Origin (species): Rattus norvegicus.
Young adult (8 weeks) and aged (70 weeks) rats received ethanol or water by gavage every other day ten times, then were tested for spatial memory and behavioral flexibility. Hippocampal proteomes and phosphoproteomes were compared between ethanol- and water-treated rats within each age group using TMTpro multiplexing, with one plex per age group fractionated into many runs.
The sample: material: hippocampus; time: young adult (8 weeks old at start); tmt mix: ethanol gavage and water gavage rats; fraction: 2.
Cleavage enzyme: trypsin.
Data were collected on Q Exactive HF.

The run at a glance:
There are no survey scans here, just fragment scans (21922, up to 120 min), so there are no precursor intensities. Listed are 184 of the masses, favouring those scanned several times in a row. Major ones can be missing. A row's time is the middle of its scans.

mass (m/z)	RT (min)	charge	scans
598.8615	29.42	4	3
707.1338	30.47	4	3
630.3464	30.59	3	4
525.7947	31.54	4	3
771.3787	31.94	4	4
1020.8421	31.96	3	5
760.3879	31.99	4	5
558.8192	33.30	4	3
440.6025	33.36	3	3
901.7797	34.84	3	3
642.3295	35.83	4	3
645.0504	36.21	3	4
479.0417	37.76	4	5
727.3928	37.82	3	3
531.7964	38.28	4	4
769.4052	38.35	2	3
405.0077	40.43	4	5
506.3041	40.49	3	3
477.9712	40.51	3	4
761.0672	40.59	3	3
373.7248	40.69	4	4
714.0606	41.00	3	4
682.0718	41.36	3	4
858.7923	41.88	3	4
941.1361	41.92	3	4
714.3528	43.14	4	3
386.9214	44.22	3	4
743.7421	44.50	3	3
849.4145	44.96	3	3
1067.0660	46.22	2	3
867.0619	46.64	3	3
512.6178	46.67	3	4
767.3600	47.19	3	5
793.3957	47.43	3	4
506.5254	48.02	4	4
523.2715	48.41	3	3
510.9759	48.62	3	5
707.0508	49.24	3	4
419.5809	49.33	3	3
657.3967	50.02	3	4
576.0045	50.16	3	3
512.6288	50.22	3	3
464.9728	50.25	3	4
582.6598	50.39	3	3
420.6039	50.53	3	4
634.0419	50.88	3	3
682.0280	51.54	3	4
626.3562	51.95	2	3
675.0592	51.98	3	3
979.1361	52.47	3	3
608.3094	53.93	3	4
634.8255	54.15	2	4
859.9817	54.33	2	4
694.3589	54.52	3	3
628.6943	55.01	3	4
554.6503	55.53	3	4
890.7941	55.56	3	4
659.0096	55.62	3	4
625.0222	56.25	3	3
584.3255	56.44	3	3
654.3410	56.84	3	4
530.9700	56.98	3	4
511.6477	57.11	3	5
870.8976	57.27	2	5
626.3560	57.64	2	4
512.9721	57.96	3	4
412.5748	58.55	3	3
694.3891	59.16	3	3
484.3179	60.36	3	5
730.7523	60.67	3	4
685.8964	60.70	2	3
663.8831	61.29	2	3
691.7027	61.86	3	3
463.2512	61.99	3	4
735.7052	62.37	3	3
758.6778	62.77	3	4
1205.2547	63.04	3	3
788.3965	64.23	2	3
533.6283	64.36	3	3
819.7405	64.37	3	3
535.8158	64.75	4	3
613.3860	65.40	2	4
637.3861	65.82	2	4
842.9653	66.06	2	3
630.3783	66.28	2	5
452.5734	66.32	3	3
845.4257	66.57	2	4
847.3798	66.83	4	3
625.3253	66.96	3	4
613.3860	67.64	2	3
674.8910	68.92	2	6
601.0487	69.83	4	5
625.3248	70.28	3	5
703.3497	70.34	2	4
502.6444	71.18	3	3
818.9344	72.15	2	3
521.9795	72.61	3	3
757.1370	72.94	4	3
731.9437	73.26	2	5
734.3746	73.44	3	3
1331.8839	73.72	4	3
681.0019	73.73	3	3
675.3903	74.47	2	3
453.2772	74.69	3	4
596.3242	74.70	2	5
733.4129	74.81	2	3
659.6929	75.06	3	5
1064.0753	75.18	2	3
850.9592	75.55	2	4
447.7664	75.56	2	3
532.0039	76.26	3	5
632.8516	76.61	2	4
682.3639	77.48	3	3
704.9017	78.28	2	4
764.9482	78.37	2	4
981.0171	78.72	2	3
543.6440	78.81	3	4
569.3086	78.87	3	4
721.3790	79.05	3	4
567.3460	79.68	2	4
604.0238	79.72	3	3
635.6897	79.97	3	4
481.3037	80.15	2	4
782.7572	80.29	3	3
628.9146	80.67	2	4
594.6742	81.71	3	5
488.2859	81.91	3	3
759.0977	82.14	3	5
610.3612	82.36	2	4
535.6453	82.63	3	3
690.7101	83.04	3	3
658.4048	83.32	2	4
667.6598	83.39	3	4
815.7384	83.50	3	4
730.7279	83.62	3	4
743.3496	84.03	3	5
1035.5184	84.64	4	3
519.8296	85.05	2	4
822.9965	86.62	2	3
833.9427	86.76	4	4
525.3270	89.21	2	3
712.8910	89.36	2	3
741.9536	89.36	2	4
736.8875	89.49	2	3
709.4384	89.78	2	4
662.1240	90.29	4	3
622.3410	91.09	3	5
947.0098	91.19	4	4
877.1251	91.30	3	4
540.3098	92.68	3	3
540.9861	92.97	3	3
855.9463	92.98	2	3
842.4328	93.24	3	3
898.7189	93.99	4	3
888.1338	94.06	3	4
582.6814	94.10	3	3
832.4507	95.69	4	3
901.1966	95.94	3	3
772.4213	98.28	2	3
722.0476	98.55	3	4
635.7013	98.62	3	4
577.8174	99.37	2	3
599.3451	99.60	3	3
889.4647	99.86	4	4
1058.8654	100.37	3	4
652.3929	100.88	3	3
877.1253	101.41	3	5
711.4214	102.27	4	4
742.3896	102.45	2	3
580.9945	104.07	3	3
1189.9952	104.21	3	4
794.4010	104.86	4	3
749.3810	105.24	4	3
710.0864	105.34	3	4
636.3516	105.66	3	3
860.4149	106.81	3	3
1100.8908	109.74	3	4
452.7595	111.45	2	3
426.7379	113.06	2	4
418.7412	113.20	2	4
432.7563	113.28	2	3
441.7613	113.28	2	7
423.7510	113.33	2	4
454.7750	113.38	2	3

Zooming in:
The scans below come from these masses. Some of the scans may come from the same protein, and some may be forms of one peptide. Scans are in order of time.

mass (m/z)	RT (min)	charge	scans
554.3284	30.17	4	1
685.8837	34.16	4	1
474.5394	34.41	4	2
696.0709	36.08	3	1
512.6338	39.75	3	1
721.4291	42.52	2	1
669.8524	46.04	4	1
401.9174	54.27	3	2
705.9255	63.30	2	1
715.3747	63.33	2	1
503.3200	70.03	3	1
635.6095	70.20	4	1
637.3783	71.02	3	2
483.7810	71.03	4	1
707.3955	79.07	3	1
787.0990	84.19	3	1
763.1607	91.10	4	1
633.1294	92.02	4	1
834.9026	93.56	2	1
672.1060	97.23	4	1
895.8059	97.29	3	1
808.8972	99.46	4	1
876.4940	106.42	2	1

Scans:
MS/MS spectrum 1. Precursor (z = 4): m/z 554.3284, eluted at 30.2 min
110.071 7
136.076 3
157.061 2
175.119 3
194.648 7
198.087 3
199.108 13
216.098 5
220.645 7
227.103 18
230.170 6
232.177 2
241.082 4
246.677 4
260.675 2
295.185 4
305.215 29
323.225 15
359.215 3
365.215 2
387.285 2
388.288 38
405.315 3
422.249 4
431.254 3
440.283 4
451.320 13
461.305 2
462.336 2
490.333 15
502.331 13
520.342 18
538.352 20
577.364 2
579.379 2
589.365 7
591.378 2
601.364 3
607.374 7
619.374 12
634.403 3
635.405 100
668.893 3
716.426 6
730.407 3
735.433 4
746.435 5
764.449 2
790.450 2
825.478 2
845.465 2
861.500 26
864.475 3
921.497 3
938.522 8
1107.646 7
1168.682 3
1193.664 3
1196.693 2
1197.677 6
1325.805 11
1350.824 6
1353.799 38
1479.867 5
Proposed sequence: K[+304.2071]SSQEGK[+304.2071]PEPSK[+304.2071]
Reliability: moderate, 70%
Not ruled out: [+304.2071]-KSSQEGK[+304.2071]PEPSK[+304.2071] - very weak, 30%
The doubt is over which residue is modified.
Ion assignments (first sequence): 198.087 is int(SQ-H2O); 199.108 is int(PE-CO); 216.098 is int(SQ); 227.103 is int(PE); 260.675 is b2^2; 295.185 is b3-H2O^2; 305.215 is tag ion; 359.215 is b4-H2O^2; 405.315 is a1; 422.249 is y5-H2O^2; 431.254 is y5^2; 451.320 is y1; 462.336 is int(GK[+304.2071]-CO); 490.333 is int(GK[+304.2071]); 502.331 is b2-H2O; 520.342 is b2; 538.352 is y2; 579.379 is a3; 589.365 is b3-H2O; 601.364 is int(EGK[+304.2071]-H2O); 607.374 is b3; 619.374 is int(EGK[+304.2071]); 635.405 is y3; 668.893 is b7-NH3^2; 716.426 is int(EGK[+304.2071]P); 735.433 is b4; 746.435 is y4-H2O; 764.449 is y4; 790.450 is b9^2; 861.500 is y5; 864.475 is b5; 921.497 is b6; 1107.646 is parent^2; 1325.805 is a7; 1350.824 is y7; 1353.799 is b7; 1479.867 is y8

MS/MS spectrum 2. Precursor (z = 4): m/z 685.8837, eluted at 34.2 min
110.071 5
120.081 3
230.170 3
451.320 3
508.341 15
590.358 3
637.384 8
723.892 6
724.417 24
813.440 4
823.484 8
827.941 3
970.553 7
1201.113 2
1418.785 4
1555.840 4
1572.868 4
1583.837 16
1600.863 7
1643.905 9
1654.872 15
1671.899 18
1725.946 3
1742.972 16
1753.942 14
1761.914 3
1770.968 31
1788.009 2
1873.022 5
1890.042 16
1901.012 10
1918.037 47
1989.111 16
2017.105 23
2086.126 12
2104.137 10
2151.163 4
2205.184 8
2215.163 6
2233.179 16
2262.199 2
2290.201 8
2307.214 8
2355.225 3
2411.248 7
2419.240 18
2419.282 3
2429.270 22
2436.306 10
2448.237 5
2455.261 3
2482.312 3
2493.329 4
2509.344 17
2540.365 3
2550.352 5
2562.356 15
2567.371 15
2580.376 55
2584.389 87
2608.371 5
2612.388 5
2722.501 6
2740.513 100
Proposed sequence: [+304.2071]-ERPHEGTRPVHAVFVSEGK[+304.2071]
Reliability: very strong, 99%
Ion assignments: 110.071 is imm H; 120.081 is imm F; 451.320 is y1; 508.341 is y2; 590.358 is b2; 637.384 is y3; 723.892 is b10-NH3^2; 724.417 is y4; 823.484 is y5; 827.941 is b12-NH3^2; 970.553 is y6; 1572.868 is a11; 1583.837 is b11-NH3; 1600.863 is b11; 1643.905 is a12; 1654.872 is b12-NH3; 1671.899 is b12; 1742.972 is a13; 1753.942 is b13-NH3; 1770.968 is b13; 1788.009 is y14; 1890.042 is a14; 1901.012 is b14-NH3; 1918.037 is b14; 1989.111 is a15; 2017.105 is b15; 2086.126 is b16-H2O; 2104.137 is b16; 2151.163 is y17; 2205.184 is a17; 2215.163 is b17-H2O; 2233.179 is b17; 2262.199 is a18; 2290.201 is b18; 2740.513 is parent

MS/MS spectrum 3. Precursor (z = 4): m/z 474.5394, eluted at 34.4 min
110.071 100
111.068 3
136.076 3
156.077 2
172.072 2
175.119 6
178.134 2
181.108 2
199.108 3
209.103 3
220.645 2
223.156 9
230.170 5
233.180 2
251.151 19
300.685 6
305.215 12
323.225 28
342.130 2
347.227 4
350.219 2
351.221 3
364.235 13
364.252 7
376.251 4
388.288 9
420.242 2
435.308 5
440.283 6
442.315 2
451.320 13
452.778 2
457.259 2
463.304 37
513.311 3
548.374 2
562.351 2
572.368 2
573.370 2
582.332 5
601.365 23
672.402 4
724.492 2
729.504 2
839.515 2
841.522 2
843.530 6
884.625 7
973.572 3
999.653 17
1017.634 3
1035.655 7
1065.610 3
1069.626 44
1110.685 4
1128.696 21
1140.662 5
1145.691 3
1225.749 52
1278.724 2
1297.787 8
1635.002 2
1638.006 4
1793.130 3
Proposed sequence: HLLVHAPEDK[+304.2071]K[+304.2071]
Reliability: very strong, 99%
Ion assignments: 110.071 is imm H; 223.156 is a2; 251.151 is b2; 300.685 is b5^2; 305.215 is tag ion; 342.130 is int(PED); 350.219 is int(LVH); 364.235 is b3; 435.308 is a4; 442.315 is y2^2; 451.320 is y1; 463.304 is b4

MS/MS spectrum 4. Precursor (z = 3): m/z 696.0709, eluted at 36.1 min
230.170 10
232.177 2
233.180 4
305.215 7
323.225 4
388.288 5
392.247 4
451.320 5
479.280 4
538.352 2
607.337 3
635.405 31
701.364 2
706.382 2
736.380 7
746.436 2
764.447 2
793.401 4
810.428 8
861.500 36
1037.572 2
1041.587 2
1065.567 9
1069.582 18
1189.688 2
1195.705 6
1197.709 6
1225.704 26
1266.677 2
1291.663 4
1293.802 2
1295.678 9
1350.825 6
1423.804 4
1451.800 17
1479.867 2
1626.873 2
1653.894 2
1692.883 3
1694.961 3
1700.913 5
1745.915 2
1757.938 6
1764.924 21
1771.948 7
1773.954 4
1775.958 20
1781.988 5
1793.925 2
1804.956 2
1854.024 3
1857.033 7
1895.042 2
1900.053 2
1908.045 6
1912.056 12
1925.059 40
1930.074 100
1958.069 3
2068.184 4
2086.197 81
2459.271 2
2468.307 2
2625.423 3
Proposed sequence: [+304.2071]-SSQEGK[+304.2071]PEPSK[+304.2071]
Reliability: very strong, 99%
Ion assignments: 305.215 is tag ion; 392.247 is b1; 451.320 is y1; 479.280 is b2; 538.352 is y2; 607.337 is b3; 635.405 is y3; 736.380 is b4; 746.436 is y4-H2O; 764.447 is y4; 793.401 is b5; 861.500 is y5; 1197.709 is a6; 1225.704 is b6; 1293.802 is y6; 1350.825 is y7; 1423.804 is a8; 1451.800 is b8; 1479.867 is y8; 1694.961 is y10; 2086.197 is parent

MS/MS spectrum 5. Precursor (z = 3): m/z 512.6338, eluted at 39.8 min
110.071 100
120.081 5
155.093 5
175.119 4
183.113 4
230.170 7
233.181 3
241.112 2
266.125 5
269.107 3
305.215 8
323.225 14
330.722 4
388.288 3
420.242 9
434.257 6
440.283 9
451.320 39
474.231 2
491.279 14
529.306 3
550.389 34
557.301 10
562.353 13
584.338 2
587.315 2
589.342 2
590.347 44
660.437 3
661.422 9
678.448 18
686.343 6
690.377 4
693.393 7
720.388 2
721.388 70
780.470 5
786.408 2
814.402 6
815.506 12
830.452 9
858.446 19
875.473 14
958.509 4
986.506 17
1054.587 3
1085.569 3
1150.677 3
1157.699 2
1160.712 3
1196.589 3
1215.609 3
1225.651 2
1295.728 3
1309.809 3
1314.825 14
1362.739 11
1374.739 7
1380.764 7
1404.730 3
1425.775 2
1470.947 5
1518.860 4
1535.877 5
Proposed sequence: [+304.2071]-EGVMHQVK[+304.2071]
Reliability: very strong, 99%
Ion assignments: 110.071 is imm H; 241.112 is int(MH-CO); 266.125 is int(HQ); 269.107 is int(MH); 305.215 is tag ion; 434.257 is b1; 451.320 is y1; 491.279 is b2; 550.389 is y2; 562.353 is a3; 590.347 is b3; 660.437 is y3-H2O; 661.422 is y3-NH3; 678.448 is y3; 693.393 is a4; 721.388 is b4; 815.506 is y4; 830.452 is a5; 858.446 is b5; 958.509 is a6; 986.506 is b6; 1085.569 is b7; 1535.877 is parent

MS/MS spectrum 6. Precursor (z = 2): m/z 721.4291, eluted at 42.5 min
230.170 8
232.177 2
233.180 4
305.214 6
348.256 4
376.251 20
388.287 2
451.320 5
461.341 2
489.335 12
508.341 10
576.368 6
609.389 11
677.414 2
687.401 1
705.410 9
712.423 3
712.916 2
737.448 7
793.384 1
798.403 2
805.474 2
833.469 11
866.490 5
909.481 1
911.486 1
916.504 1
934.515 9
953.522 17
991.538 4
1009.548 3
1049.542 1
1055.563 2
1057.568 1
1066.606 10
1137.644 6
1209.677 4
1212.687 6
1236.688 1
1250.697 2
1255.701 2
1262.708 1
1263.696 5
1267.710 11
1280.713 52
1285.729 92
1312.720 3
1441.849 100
Proposed sequence: [+304.2071]-AISEQTGK[+304.2071]
Reliability: very strong, 99%
Ion assignments: 305.214 is tag ion; 348.256 is a1; 376.251 is b1; 451.320 is y1; 461.341 is a2; 489.335 is b2; 508.341 is y2; 576.368 is b3; 609.389 is y3; 677.414 is a4; 687.401 is b4-H2O; 705.410 is b4; 712.423 is parent-H2O^2; 712.916 is parent-NH3^2; 737.448 is y4; 805.474 is a5; 833.469 is b5; 866.490 is y5; 916.504 is b6-H2O; 934.515 is b6; 953.522 is y6; 991.538 is b7; 1066.606 is y7; 1441.849 is parent

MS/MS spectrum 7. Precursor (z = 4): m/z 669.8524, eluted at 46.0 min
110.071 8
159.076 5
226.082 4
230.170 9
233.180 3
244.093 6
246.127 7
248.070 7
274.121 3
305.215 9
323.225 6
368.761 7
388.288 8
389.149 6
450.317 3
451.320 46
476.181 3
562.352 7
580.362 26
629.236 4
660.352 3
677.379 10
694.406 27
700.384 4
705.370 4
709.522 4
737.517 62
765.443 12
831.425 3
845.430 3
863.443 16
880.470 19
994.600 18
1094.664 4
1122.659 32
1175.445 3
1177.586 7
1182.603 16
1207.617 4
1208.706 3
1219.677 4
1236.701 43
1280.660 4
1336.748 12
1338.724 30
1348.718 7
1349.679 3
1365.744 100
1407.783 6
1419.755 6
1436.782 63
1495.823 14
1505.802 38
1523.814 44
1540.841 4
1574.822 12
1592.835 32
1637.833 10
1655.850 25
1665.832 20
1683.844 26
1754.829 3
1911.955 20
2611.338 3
Proposed sequence: [+304.2071]-K[+304.2071]PC[+57.0215]QNEASC[+57.0215]IDANEK[+304.2071]
Reliability: very strong, 99%
Ion assignments: 159.076 is int(AS); 226.082 is int(NE-H2O); 244.093 is int(NE); 246.127 is int(C[+57.0215]I-CO); 248.070 is int(SC[+57.0215]); 274.121 is int(C[+57.0215]I); 305.215 is tag ion; 389.149 is int(C[+57.0215]ID); 451.320 is y1; 476.181 is int(SC[+57.0215]ID); 562.352 is y2-H2O; 580.362 is y2; 629.236 is int(PC[+57.0215]QNE); 677.379 is y3-NH3; 694.406 is y3; 709.522 is a1; 737.517 is b1; 765.443 is y4; 863.443 is y5-NH3; 880.470 is y5; 994.600 is b3; 1094.664 is a4; 1122.659 is b4; 1208.706 is a5; 1219.677 is b5-NH3; 1236.701 is b5; 1348.718 is b6-NH3; 1365.744 is b6; 1419.755 is b7-NH3; 1436.782 is b7; 1495.823 is a8; 1505.802 is b8-H2O; 1523.814 is b8; 1655.850 is a9; 1665.832 is b9-H2O; 1683.844 is b9; 1911.955 is b11

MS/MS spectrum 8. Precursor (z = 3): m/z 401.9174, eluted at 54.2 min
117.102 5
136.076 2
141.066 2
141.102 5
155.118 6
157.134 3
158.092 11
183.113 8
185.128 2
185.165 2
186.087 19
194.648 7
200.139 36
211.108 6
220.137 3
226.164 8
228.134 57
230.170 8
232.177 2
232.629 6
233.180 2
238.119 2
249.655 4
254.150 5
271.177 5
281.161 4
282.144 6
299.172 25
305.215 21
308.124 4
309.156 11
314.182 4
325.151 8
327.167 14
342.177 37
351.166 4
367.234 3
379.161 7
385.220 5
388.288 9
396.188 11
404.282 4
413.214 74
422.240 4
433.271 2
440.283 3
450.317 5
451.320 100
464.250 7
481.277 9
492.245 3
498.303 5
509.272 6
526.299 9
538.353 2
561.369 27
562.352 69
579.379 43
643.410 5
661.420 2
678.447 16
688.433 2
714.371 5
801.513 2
Proposed sequence: NLNAIVQK[+304.2071]
Reliability: very strong, 99%
Ion assignments: 157.134 is int(AI-CO); 158.092 is int(NA-CO); 185.128 is int(AI); 186.087 is int(NA); 200.139 is a2; 211.108 is b2-NH3; 226.164 is y1^2; 228.134 is b2; 299.172 is int(LNA); 305.215 is tag ion; 314.182 is a3; 325.151 is b3-NH3; 342.177 is b3; 385.220 is a4; 396.188 is b4-NH3; 413.214 is b4; 451.320 is y1; 498.303 is a5; 509.272 is b5-NH3; 526.299 is b5; 561.369 is y2-H2O; 562.352 is y2-NH3; 579.379 is y2; 661.420 is y3-NH3; 678.447 is y3

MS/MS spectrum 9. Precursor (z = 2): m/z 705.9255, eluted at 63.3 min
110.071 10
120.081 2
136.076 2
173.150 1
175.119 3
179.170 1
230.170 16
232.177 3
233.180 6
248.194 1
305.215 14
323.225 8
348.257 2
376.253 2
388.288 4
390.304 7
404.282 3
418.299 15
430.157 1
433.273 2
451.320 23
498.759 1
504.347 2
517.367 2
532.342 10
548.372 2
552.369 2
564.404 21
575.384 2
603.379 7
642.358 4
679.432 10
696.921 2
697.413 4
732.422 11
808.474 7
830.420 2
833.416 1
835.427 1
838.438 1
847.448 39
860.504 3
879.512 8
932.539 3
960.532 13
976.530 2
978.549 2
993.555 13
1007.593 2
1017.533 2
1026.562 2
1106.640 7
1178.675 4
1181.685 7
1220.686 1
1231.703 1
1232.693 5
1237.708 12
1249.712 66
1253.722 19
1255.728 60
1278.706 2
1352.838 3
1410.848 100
Proposed sequence: [+304.2071]-LNAEDIK[+304.2071]
Reliability: very strong, 99%
Ion assignments: 305.215 is tag ion; 390.304 is a1; 418.299 is b1; 430.157 is int(NAED); 451.320 is y1; 504.347 is a2; 532.342 is b2; 564.404 is y2; 575.384 is a3; 603.379 is b3; 679.432 is y3; 696.921 is parent-H2O^2; 697.413 is parent-NH3^2; 732.422 is b4; 808.474 is y4; 830.420 is b5-NH3; 847.448 is b5; 879.512 is y5; 932.539 is a6; 960.532 is b6; 976.530 is y6-NH3; 993.555 is y6; 1410.848 is parent

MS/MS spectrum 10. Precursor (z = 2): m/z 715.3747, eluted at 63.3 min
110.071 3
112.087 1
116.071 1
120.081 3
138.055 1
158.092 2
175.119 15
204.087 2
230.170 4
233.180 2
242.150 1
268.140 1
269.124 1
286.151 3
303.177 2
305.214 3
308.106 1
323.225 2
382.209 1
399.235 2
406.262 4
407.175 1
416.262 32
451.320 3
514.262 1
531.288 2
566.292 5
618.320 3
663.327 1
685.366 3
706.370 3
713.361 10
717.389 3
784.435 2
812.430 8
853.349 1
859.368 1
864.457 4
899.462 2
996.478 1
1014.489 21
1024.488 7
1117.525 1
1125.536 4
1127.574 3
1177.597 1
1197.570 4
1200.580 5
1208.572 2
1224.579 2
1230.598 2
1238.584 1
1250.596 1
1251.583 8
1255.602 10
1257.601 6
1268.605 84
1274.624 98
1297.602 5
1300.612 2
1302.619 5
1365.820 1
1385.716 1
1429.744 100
Proposed sequence: [+304.2071]-TC[+57.0215]FVSDLQR
Reliability: very strong, 99%
Ion assignments: 112.087 is imm R-NH3; 120.081 is imm F; 158.092 is y1-NH3; 175.119 is y1; 286.151 is y2-NH3; 303.177 is y2; 305.214 is tag ion; 399.235 is y3-NH3; 406.262 is b1; 407.175 is int(C[+57.0215]FV); 416.262 is y3; 514.262 is y4-NH3; 531.288 is y4; 566.292 is b2; 618.320 is y5; 685.366 is a3; 706.370 is parent-H2O^2; 713.361 is b3; 717.389 is y6; 784.435 is a4; 812.430 is b4; 864.457 is y7; 899.462 is b5; 996.478 is b6-H2O; 1014.489 is b6; 1024.488 is y8; 1127.574 is b7; 1429.744 is parent

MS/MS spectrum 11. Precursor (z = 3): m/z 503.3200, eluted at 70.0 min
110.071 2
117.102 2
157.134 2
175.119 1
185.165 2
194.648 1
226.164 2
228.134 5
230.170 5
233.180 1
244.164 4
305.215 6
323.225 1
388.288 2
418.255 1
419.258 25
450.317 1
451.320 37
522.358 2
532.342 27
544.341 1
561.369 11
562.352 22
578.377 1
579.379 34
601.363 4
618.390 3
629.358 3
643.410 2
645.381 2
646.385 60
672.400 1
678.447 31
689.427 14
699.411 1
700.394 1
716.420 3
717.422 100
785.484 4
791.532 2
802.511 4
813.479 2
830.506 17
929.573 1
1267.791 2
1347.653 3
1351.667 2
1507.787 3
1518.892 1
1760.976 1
Compared with scan 8, the neutral mass is about 304.21 Da heavier. Shared peaks include scan 8's y1, y1^2, y2 and y3. Shifted by that mass: that scan's b2 to 532.342, b3 to 646.385, b4 to 717.422, b5 to 830.506.
Proposed sequence: [+304.2071]-NLNAIVQK[+304.2071]
Reliability: very strong, 99%
Ion assignments: 226.164 is y1^2; 228.134 is int(LN); 305.215 is tag ion; 419.258 is b1; 451.320 is y1; 532.342 is b2; 561.369 is y2-H2O; 562.352 is y2-NH3; 579.379 is y2; 618.390 is a3; 629.358 is b3-NH3; 646.385 is b3; 678.447 is y3; 689.427 is a4; 699.411 is b4-H2O; 700.394 is b4-NH3; 717.422 is b4; 791.532 is y4; 802.511 is a5; 813.479 is b5-NH3; 830.506 is b5; 929.573 is b6

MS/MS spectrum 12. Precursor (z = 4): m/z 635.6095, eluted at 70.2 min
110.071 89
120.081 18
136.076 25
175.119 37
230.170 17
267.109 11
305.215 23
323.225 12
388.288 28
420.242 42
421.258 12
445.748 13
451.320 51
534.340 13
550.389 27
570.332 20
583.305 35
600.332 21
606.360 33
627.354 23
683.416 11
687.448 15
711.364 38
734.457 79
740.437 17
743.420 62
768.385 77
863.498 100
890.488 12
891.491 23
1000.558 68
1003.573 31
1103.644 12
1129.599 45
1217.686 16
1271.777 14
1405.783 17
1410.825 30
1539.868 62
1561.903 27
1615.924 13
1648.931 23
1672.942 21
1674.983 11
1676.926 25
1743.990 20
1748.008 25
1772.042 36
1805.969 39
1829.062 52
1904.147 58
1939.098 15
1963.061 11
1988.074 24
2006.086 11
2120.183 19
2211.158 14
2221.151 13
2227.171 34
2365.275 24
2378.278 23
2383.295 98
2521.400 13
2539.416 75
Proposed sequence: [+304.2071]-DYQGPLK[+304.2071]EHEVTIFVR
Reliability: very strong, 99%
Ion assignments: 110.071 is imm H; 120.081 is imm F; 136.076 is imm Y; 175.119 is y1; 267.109 is int(EH); 305.215 is tag ion; 420.242 is b1; 421.258 is y3; 534.340 is y4; 583.305 is b2; 711.364 is b3; 734.457 is y6; 768.385 is b4; 863.498 is y7; 1000.558 is y8; 1129.599 is y9; 1410.825 is b7; 1539.868 is b8; 1561.903 is y10; 1648.931 is a9; 1674.983 is y11; 1676.926 is b9; 1772.042 is y12; 1805.969 is b10; 1829.062 is y13; 1939.098 is y14-H2O; 1988.074 is b12-H2O; 2006.086 is b12; 2120.183 is y15; 2539.416 is parent

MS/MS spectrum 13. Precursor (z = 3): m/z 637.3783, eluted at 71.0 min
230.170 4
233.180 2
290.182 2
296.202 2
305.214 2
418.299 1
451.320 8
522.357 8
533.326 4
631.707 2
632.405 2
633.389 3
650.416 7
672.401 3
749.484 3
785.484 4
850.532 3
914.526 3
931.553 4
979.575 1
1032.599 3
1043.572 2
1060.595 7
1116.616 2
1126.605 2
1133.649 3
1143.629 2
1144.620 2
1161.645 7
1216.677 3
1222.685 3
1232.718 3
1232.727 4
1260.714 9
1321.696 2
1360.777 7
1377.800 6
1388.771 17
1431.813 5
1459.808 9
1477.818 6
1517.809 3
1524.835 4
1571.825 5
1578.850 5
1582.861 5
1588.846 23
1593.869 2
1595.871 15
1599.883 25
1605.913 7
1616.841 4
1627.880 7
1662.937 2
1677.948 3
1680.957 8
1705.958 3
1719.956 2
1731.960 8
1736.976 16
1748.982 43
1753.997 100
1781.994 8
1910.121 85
Proposed sequence: [+304.2071]-LDRLEETVQAK[+304.2071]
Reliability: very strong, 99%
Ion assignments: 305.214 is tag ion; 418.299 is b1; 451.320 is y1; 522.357 is y2; 533.326 is b2; 631.707 is parent-NH3^3; 632.405 is y3-H2O; 633.389 is y3-NH3; 650.416 is y3; 672.401 is b3-NH3; 749.484 is y4; 785.484 is b4-NH3; 850.532 is y5; 914.526 is b5-NH3; 931.553 is b5; 979.575 is y6; 1032.599 is a6; 1043.572 is b6-NH3; 1060.595 is b6; 1133.649 is a7; 1143.629 is b7-H2O; 1144.620 is b7-NH3; 1161.645 is b7; 1232.718 is a8; 1260.714 is b8; 1360.777 is y9-NH3; 1377.800 is y9; 1388.771 is b9; 1431.813 is a10; 1459.808 is b10; 1910.121 is parent

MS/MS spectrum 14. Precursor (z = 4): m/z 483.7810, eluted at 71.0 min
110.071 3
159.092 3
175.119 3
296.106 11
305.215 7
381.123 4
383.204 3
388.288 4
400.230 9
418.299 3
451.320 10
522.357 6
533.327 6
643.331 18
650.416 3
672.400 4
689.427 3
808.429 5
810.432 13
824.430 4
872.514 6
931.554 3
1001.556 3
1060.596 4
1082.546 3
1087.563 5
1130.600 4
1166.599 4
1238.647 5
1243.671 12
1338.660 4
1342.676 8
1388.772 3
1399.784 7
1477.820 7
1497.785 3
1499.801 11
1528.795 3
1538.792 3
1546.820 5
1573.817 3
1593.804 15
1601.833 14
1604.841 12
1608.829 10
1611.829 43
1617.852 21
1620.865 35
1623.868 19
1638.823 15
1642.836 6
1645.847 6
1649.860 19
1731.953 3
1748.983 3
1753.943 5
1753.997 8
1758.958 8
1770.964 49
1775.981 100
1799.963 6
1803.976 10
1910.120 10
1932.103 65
Proposed sequence: none found

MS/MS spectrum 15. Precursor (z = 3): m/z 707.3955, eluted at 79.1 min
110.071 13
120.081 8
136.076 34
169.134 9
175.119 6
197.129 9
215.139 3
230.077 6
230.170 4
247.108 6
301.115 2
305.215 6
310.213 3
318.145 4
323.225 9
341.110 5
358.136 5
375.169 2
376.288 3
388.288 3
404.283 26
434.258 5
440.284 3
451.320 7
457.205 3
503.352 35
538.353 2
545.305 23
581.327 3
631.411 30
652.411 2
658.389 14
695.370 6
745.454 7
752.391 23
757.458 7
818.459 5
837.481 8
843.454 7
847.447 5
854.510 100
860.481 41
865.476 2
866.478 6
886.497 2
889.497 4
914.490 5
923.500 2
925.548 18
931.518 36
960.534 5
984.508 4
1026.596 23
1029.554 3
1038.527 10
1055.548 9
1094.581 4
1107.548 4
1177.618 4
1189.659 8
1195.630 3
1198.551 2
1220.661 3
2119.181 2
Proposed sequence: [+304.2071]-VVQNDAYTAPVLPSSVR
Reliability: very strong, 99%
Ion assignments: 136.076 is imm Y; 169.134 is int(PV-CO); 175.119 is y1; 197.129 is int(PV); 230.077 is int(ND); 301.115 is int(NDA); 305.215 is tag ion; 310.213 is int(PVL); 358.136 is int(QND); 376.288 is a1; 404.283 is b1; 457.205 is int(VQND); 503.352 is b2; 545.305 is y5; 581.327 is int(PVLPSS); 631.411 is b3; 658.389 is y6; 745.454 is b4; 757.458 is y7; 837.481 is y8-NH3; 843.454 is b5-NH3; 854.510 is y8; 860.481 is b5; 914.490 is b6-NH3; 925.548 is y9; 931.518 is b6; 1026.596 is y10; 1094.581 is b7; 1177.618 is b8-H2O; 1189.659 is y11; 1195.630 is b8

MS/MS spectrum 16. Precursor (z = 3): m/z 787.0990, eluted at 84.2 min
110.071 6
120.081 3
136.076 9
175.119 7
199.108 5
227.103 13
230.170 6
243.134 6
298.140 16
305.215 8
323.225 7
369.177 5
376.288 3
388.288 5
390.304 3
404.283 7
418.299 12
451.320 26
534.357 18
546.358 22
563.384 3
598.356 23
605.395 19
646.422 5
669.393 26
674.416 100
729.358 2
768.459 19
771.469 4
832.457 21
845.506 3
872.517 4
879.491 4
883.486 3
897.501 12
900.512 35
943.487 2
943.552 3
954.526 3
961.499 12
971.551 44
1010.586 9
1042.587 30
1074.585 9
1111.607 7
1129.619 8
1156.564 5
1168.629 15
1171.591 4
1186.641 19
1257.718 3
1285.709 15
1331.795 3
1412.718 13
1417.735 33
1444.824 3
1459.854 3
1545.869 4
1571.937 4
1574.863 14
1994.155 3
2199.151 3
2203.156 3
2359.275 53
Proposed sequence: [+304.2071]-LQQPEAASGVLEYAM[+15.9949]K[+304.2071]
Reliability: very strong, 99%
Ion assignments: 136.076 is imm Y; 199.108 is int(PE-CO); 227.103 is int(PE); 243.134 is int(LE); 298.140 is int(PEA); 305.215 is tag ion; 369.177 is int(PEAA); 390.304 is a1; 418.299 is b1; 451.320 is y1; 534.357 is y2-CH4SO; 546.358 is b2; 598.356 is y2; 605.395 is y3-CH4SO; 646.422 is a3; 669.393 is y3; 674.416 is b3; 768.459 is y4-CH4SO; 771.469 is b4; 832.457 is y4; 872.517 is a5; 883.486 is b5-NH3; 897.501 is y5-CH4SO; 900.512 is b5; 943.487 is y5-H2O; 943.552 is a6; 954.526 is b6-NH3; 961.499 is y5; 971.551 is b6; 1010.586 is y6-CH4SO; 1042.587 is b7; 1074.585 is y6; 1111.607 is b8-H2O; 1129.619 is b8; 1168.629 is b9-H2O; 1186.641 is b9; 1257.718 is a10; 1285.709 is b10; 2359.275 is parent

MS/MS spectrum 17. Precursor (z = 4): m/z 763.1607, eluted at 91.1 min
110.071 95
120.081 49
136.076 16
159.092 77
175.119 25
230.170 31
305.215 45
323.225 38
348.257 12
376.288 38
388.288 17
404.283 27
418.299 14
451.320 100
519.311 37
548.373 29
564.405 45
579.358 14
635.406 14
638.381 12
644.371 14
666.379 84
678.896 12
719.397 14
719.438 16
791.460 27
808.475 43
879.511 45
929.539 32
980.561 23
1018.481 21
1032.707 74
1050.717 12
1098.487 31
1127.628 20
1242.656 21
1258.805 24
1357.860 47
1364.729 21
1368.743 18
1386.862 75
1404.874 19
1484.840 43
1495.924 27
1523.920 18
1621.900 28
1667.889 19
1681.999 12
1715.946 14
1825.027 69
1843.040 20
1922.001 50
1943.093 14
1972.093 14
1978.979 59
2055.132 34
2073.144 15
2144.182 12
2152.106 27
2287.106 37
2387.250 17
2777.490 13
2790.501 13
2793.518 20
Proposed sequence: [+304.2071]-LK[+304.2071]IS[+79.9663]PEQHWDFTAEDLK[+304.2071]
Reliability: very strong, 99%
Ion assignments: 110.071 is imm H; 120.081 is imm F; 159.092 is imm W; 305.215 is tag ion; 418.299 is b1; 451.320 is y1; 564.405 is y2; 678.896 is b6^2; 808.475 is y4; 879.511 is y5; 980.561 is y6; 1032.707 is b4-H3PO4; 1127.628 is y7; 1242.656 is y8; 1258.805 is b6-H3PO4; 1386.862 is b7-H3PO4; 1484.840 is b7; 1523.920 is b8-H3PO4; 1621.900 is b8; 1825.027 is b10-H3PO4; 1972.093 is b11-H3PO4; 2073.144 is b12-H3PO4; 2144.182 is b13-H3PO4

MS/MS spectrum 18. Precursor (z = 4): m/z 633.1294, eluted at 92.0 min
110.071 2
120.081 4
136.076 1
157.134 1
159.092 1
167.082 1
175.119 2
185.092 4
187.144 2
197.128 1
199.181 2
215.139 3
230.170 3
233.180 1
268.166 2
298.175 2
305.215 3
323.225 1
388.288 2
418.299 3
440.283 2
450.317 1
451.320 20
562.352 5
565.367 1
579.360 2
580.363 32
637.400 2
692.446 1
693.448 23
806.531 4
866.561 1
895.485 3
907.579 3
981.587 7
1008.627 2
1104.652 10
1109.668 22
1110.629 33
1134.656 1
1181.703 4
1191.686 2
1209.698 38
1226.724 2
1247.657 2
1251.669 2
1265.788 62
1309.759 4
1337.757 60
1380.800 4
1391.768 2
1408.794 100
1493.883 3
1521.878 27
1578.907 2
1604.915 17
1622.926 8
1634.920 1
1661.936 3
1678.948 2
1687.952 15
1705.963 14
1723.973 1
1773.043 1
Proposed sequence: [+304.2071]-K[+304.2071]EDEVQAITTLIEK[+304.2071]
Reliability: very strong, 99%
Ion assignments: 187.144 is int(IT-CO); 197.128 is int(IT-H2O); 215.139 is int(IT); 305.215 is tag ion; 451.320 is y1; 562.352 is y2-H2O; 580.363 is y2; 693.448 is y3; 806.531 is y4; 866.561 is b2; 907.579 is y5; 981.587 is b3; 1008.627 is y6; 1110.629 is b4; 1181.703 is a5; 1191.686 is b5-H2O; 1209.698 is b5; 1309.759 is a6; 1337.757 is b6; 1380.800 is a7; 1391.768 is b7-NH3; 1408.794 is b7; 1493.883 is a8; 1521.878 is b8; 1604.915 is b9-H2O; 1622.926 is b9; 1705.963 is b10-H2O; 1723.973 is b10

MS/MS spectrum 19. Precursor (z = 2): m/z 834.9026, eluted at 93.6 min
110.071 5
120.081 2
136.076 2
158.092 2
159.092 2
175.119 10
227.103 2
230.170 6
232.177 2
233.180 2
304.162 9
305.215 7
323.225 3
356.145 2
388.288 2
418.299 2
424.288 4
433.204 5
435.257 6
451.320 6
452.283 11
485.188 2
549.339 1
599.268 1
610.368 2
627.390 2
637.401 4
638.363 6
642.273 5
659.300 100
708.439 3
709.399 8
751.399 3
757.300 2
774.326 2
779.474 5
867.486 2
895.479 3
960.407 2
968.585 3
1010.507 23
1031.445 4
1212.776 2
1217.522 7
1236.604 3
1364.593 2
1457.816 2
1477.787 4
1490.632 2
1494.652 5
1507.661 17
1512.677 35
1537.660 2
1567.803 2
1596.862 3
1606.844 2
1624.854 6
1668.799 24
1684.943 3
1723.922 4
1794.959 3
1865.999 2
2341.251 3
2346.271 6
Proposed sequence: [+304.2071]-FWAWDPEEER
Reliability: very strong, 99%
Ion assignments: 120.081 is imm F; 158.092 is y1-NH3; 159.092 is imm W; 175.119 is y1; 227.103 is int(PE); 304.162 is y2; 305.215 is tag ion; 356.145 is int(PEE); 424.288 is a1; 433.204 is y3; 452.283 is b1; 485.188 is int(PEEE); 610.368 is a2; 638.363 is b2; 642.273 is y5-NH3; 659.300 is y5; 709.399 is b3; 757.300 is y6-NH3; 774.326 is y6; 867.486 is a4; 895.479 is b4; 960.407 is y7; 1010.507 is b5; 1031.445 is y8; 1217.522 is y9; 1236.604 is b7; 1668.799 is parent

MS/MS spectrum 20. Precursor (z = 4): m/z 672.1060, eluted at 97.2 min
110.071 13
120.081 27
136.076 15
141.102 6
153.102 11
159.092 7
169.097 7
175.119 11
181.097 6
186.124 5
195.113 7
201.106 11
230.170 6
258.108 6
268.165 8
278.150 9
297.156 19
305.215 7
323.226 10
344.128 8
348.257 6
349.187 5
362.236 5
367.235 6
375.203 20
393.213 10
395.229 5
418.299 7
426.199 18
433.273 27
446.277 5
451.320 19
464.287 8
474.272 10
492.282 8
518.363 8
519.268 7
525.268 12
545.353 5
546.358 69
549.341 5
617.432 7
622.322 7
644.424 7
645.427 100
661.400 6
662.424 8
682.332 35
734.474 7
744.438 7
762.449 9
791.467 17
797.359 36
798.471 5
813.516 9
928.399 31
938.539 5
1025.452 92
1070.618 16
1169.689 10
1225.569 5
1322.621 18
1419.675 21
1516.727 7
Proposed sequence: [+304.2071]-GAIVPAQEVPPPTVPMDYSWAR
Reliability: very strong, 99%
Ion assignments: 136.076 is imm Y; 141.102 is int(PA-CO); 159.092 is imm W; 169.097 is int(PA); 175.119 is y1; 195.113 is int(PP); 258.108 is int(QE); 268.165 is int(VPA); 297.156 is int(PAQ); 305.215 is tag ion; 344.128 is int(PMD); 362.236 is b1; 393.213 is int(PPPT); 395.229 is int(PPTV); 426.199 is int(PAQE); 433.273 is b2; 492.282 is int(PPPTV); 518.363 is a3; 519.268 is y4; 525.268 is int(PAQEV); 546.358 is b3; 617.432 is a4; 622.322 is int(PAQEVP); 645.427 is b4; 682.332 is y5; 797.359 is y6; 813.516 is b6; 928.399 is y7; 1025.452 is y8; 1070.618 is b8; 1169.689 is b9; 1225.569 is y10; 1322.621 is y11; 1419.675 is y12; 1516.727 is y13

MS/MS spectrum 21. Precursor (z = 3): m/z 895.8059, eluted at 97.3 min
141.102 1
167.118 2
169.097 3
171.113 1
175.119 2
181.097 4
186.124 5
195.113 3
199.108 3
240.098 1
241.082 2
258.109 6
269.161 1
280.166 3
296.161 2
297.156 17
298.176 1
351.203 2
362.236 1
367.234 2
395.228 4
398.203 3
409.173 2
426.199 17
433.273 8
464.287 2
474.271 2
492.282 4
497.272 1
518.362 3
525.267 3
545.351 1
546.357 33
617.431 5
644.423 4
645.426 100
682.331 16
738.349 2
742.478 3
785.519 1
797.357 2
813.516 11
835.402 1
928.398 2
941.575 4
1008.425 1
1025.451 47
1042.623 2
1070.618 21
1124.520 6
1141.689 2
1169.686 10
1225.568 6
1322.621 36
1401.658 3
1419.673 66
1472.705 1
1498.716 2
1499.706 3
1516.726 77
Same neutral mass as scan 20, in a different charge state and at about the same time. The peaks in common include that scan's y5, y6, y7, y8, y10, y11, y12 and y13.
Proposed sequence: [+304.2071]-GAIVPAQEVPPPTVPMDYSWAR
Reliability: very strong, 99%
Ion assignments: 141.102 is int(PA-CO); 167.118 is int(PP-CO); 169.097 is int(PA); 171.113 is int(PT-CO); 175.119 is y1; 181.097 is int(PT-H2O); 195.113 is int(PP); 199.108 is int(PT); 240.098 is int(QE-H2O); 258.109 is int(QE); 280.166 is int(PTV-H2O); 296.161 is int(PPT); 297.156 is int(PAQ); 298.176 is int(PTV); 362.236 is b1; 395.228 is int(PPTV); 426.199 is int(PAQE); 433.273 is b2; 492.282 is int(PPPTV); 518.362 is a3; 525.267 is int(PAQEV); 546.357 is b3; 617.431 is a4; 645.426 is b4; 682.331 is y5; 742.478 is b5; 785.519 is a6; 797.357 is y6; 813.516 is b6; 928.398 is y7; 941.575 is b7; 1008.425 is y8-NH3; 1025.451 is y8; 1042.623 is a8; 1070.618 is b8; 1124.520 is y9; 1141.689 is a9; 1169.686 is b9; 1225.568 is y10; 1322.621 is y11; 1401.658 is y12-H2O; 1419.673 is y12; 1498.716 is y13-H2O; 1499.706 is y13-NH3; 1516.726 is y13

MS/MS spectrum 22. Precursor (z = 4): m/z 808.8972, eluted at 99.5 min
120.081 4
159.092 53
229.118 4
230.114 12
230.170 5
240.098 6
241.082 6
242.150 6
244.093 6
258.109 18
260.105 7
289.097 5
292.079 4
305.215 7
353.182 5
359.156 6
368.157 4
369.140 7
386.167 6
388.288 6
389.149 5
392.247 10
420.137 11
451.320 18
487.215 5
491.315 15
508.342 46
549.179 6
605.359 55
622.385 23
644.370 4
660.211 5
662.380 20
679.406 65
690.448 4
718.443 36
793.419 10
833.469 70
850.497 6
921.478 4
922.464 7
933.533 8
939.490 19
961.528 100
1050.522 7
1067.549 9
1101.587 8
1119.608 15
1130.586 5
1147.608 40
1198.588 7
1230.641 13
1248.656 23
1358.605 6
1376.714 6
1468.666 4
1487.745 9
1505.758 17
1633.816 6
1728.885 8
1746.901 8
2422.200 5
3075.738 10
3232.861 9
Proposed sequence: [+304.2071]-SVNLDQWTQEQIQC[+57.0215]MQEMGNGK[+304.2071]
Reliability: very strong, 99%
Ion assignments: 159.092 is imm W; 229.118 is int(LD); 230.114 is int(TQ); 240.098 is int(QE-H2O); 242.150 is int(QI); 244.093 is int(DQ); 258.109 is int(QE); 260.105 is int(MQ); 289.097 is int(QC[+57.0215]); 292.079 is int(C[+57.0215]M); 305.215 is tag ion; 359.156 is int(TQE); 368.157 is int(QEQ-H2O); 386.167 is int(QEQ); 389.149 is int(MQE); 392.247 is b1; 420.137 is int(QC[+57.0215]M); 451.320 is y1; 487.215 is int(TQEQ); 491.315 is b2; 508.342 is y2; 549.179 is int(C[+57.0215]MQE); 605.359 is b3; 622.385 is y3; 662.380 is y4-NH3; 679.406 is y4; 690.448 is a4; 718.443 is b4; 793.419 is y5-NH3; 833.469 is b5; 921.478 is y6-H2O; 922.464 is y6-NH3; 933.533 is a6; 939.490 is y6; 961.528 is b6; 1050.522 is y7-NH3; 1067.549 is y7; 1119.608 is a7; 1130.586 is b7-NH3; 1147.608 is b7; 1198.588 is y8; 1230.641 is b8-H2O; 1248.656 is b8; 1376.714 is b9; 1468.666 is y10-H2O; 1487.745 is b10-H2O; 1505.758 is b10; 1633.816 is b11; 1728.885 is b12-H2O; 1746.901 is b12

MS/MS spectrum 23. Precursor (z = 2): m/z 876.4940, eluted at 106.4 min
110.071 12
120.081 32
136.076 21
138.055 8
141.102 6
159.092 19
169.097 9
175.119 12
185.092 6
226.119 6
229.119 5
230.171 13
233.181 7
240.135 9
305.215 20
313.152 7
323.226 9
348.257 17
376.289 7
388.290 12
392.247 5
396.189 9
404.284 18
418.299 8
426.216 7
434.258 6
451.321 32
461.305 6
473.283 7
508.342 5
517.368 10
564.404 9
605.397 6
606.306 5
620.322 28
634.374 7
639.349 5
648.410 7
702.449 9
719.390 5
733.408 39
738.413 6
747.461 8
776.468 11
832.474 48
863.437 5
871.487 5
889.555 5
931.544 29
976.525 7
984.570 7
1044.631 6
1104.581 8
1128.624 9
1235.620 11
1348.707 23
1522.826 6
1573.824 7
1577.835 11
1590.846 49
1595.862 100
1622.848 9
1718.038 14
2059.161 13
Proposed sequence: [+304.2071]-VLMQLFNEINAR
Reliability: very strong, 99%
Ion assignments: 120.081 is imm F; 175.119 is y1; 305.215 is tag ion; 376.289 is a1; 404.284 is b1; 473.283 is y4; 517.368 is b2; 648.410 is b3; 776.468 is b4; 863.437 is y7; 889.555 is b5; 976.525 is y8; 1104.581 is y9; 1235.620 is y10; 1348.707 is y11

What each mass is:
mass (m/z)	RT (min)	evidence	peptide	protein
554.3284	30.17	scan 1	K[+304.2071]SSQEGK[+304.2071]PEPSK[+304.2071] (site uncertain)	Sdhaf4
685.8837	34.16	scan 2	[+304.2071]-ERPHEGTRPVHAVFVSEGK[+304.2071]	Coro1a
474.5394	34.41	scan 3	HLLVHAPEDK[+304.2071]K[+304.2071]	Acly
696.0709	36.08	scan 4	[+304.2071]-SSQEGK[+304.2071]PEPSK[+304.2071]	Sdhaf4
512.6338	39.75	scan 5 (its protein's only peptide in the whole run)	[+304.2071]-EGVMHQVK[+304.2071]	Trip12 (rests on one peptide)
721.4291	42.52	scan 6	[+304.2071]-AISEQTGK[+304.2071]	Acly
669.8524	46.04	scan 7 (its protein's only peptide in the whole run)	[+304.2071]-K[+304.2071]PC[+57.0215]QNEASC[+57.0215]IDANEK[+304.2071]	Dner (rests on one peptide)
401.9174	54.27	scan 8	NLNAIVQK[+304.2071]	Coro1a
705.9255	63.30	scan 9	[+304.2071]-LNAEDIK[+304.2071]	Acly
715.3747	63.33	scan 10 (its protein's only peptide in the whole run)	[+304.2071]-TC[+57.0215]FVSDLQR	Actr10 (rests on one peptide)
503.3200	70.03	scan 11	[+304.2071]-NLNAIVQK[+304.2071]	Coro1a
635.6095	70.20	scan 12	[+304.2071]-DYQGPLK[+304.2071]EHEVTIFVR	a variant or close relative of Acly
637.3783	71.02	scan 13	[+304.2071]-LDRLEETVQAK[+304.2071]	Coro1a
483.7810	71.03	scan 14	unassigned	-
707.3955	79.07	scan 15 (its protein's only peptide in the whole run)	[+304.2071]-VVQNDAYTAPVLPSSVR	Poldip3 (rests on one peptide)
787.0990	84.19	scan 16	[+304.2071]-LQQPEAASGVLEYAM[+15.9949]K[+304.2071]	Mtor
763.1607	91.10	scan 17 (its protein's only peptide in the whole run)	[+304.2071]-LK[+304.2071]IS[+79.9663]PEQHWDFTAEDLK[+304.2071]	Map2k4 (rests on one peptide)
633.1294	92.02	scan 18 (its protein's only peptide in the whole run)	[+304.2071]-K[+304.2071]EDEVQAITTLIEK[+304.2071]	Ccdc43 (rests on one peptide)
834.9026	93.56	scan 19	[+304.2071]-FWAWDPEEER	Limch1
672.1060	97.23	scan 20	[+304.2071]-GAIVPAQEVPPPTVPMDYSWAR	Acly
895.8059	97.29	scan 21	[+304.2071]-GAIVPAQEVPPPTVPMDYSWAR	Acly
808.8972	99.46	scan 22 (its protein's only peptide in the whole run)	[+304.2071]-SVNLDQWTQEQIQC[+57.0215]MQEMGNGK[+304.2071]	Smap2 (rests on one peptide)
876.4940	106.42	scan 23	[+304.2071]-VLMQLFNEINAR	Atp2b1

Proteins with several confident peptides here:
- Scans 1 and 4: 2 peptides of Succinate dehydrogenase assembly factor 4, mitochondrial (Sdhaf4, A6JJB3). These scans cover residues 47-58 of its 121 residues.
- Scans 2, 8, 11 and 13: 3 peptides of Coronin-1A (Coro1a, Q91ZN1). These scans cover residues 215-233, 439-446 and 451-461 of its 461 residues.
- Scans 3, 6, 9, 12, 20 and 21: 5 peptides of ATP-citrate synthase (Acly, P16638) or of its close relatives.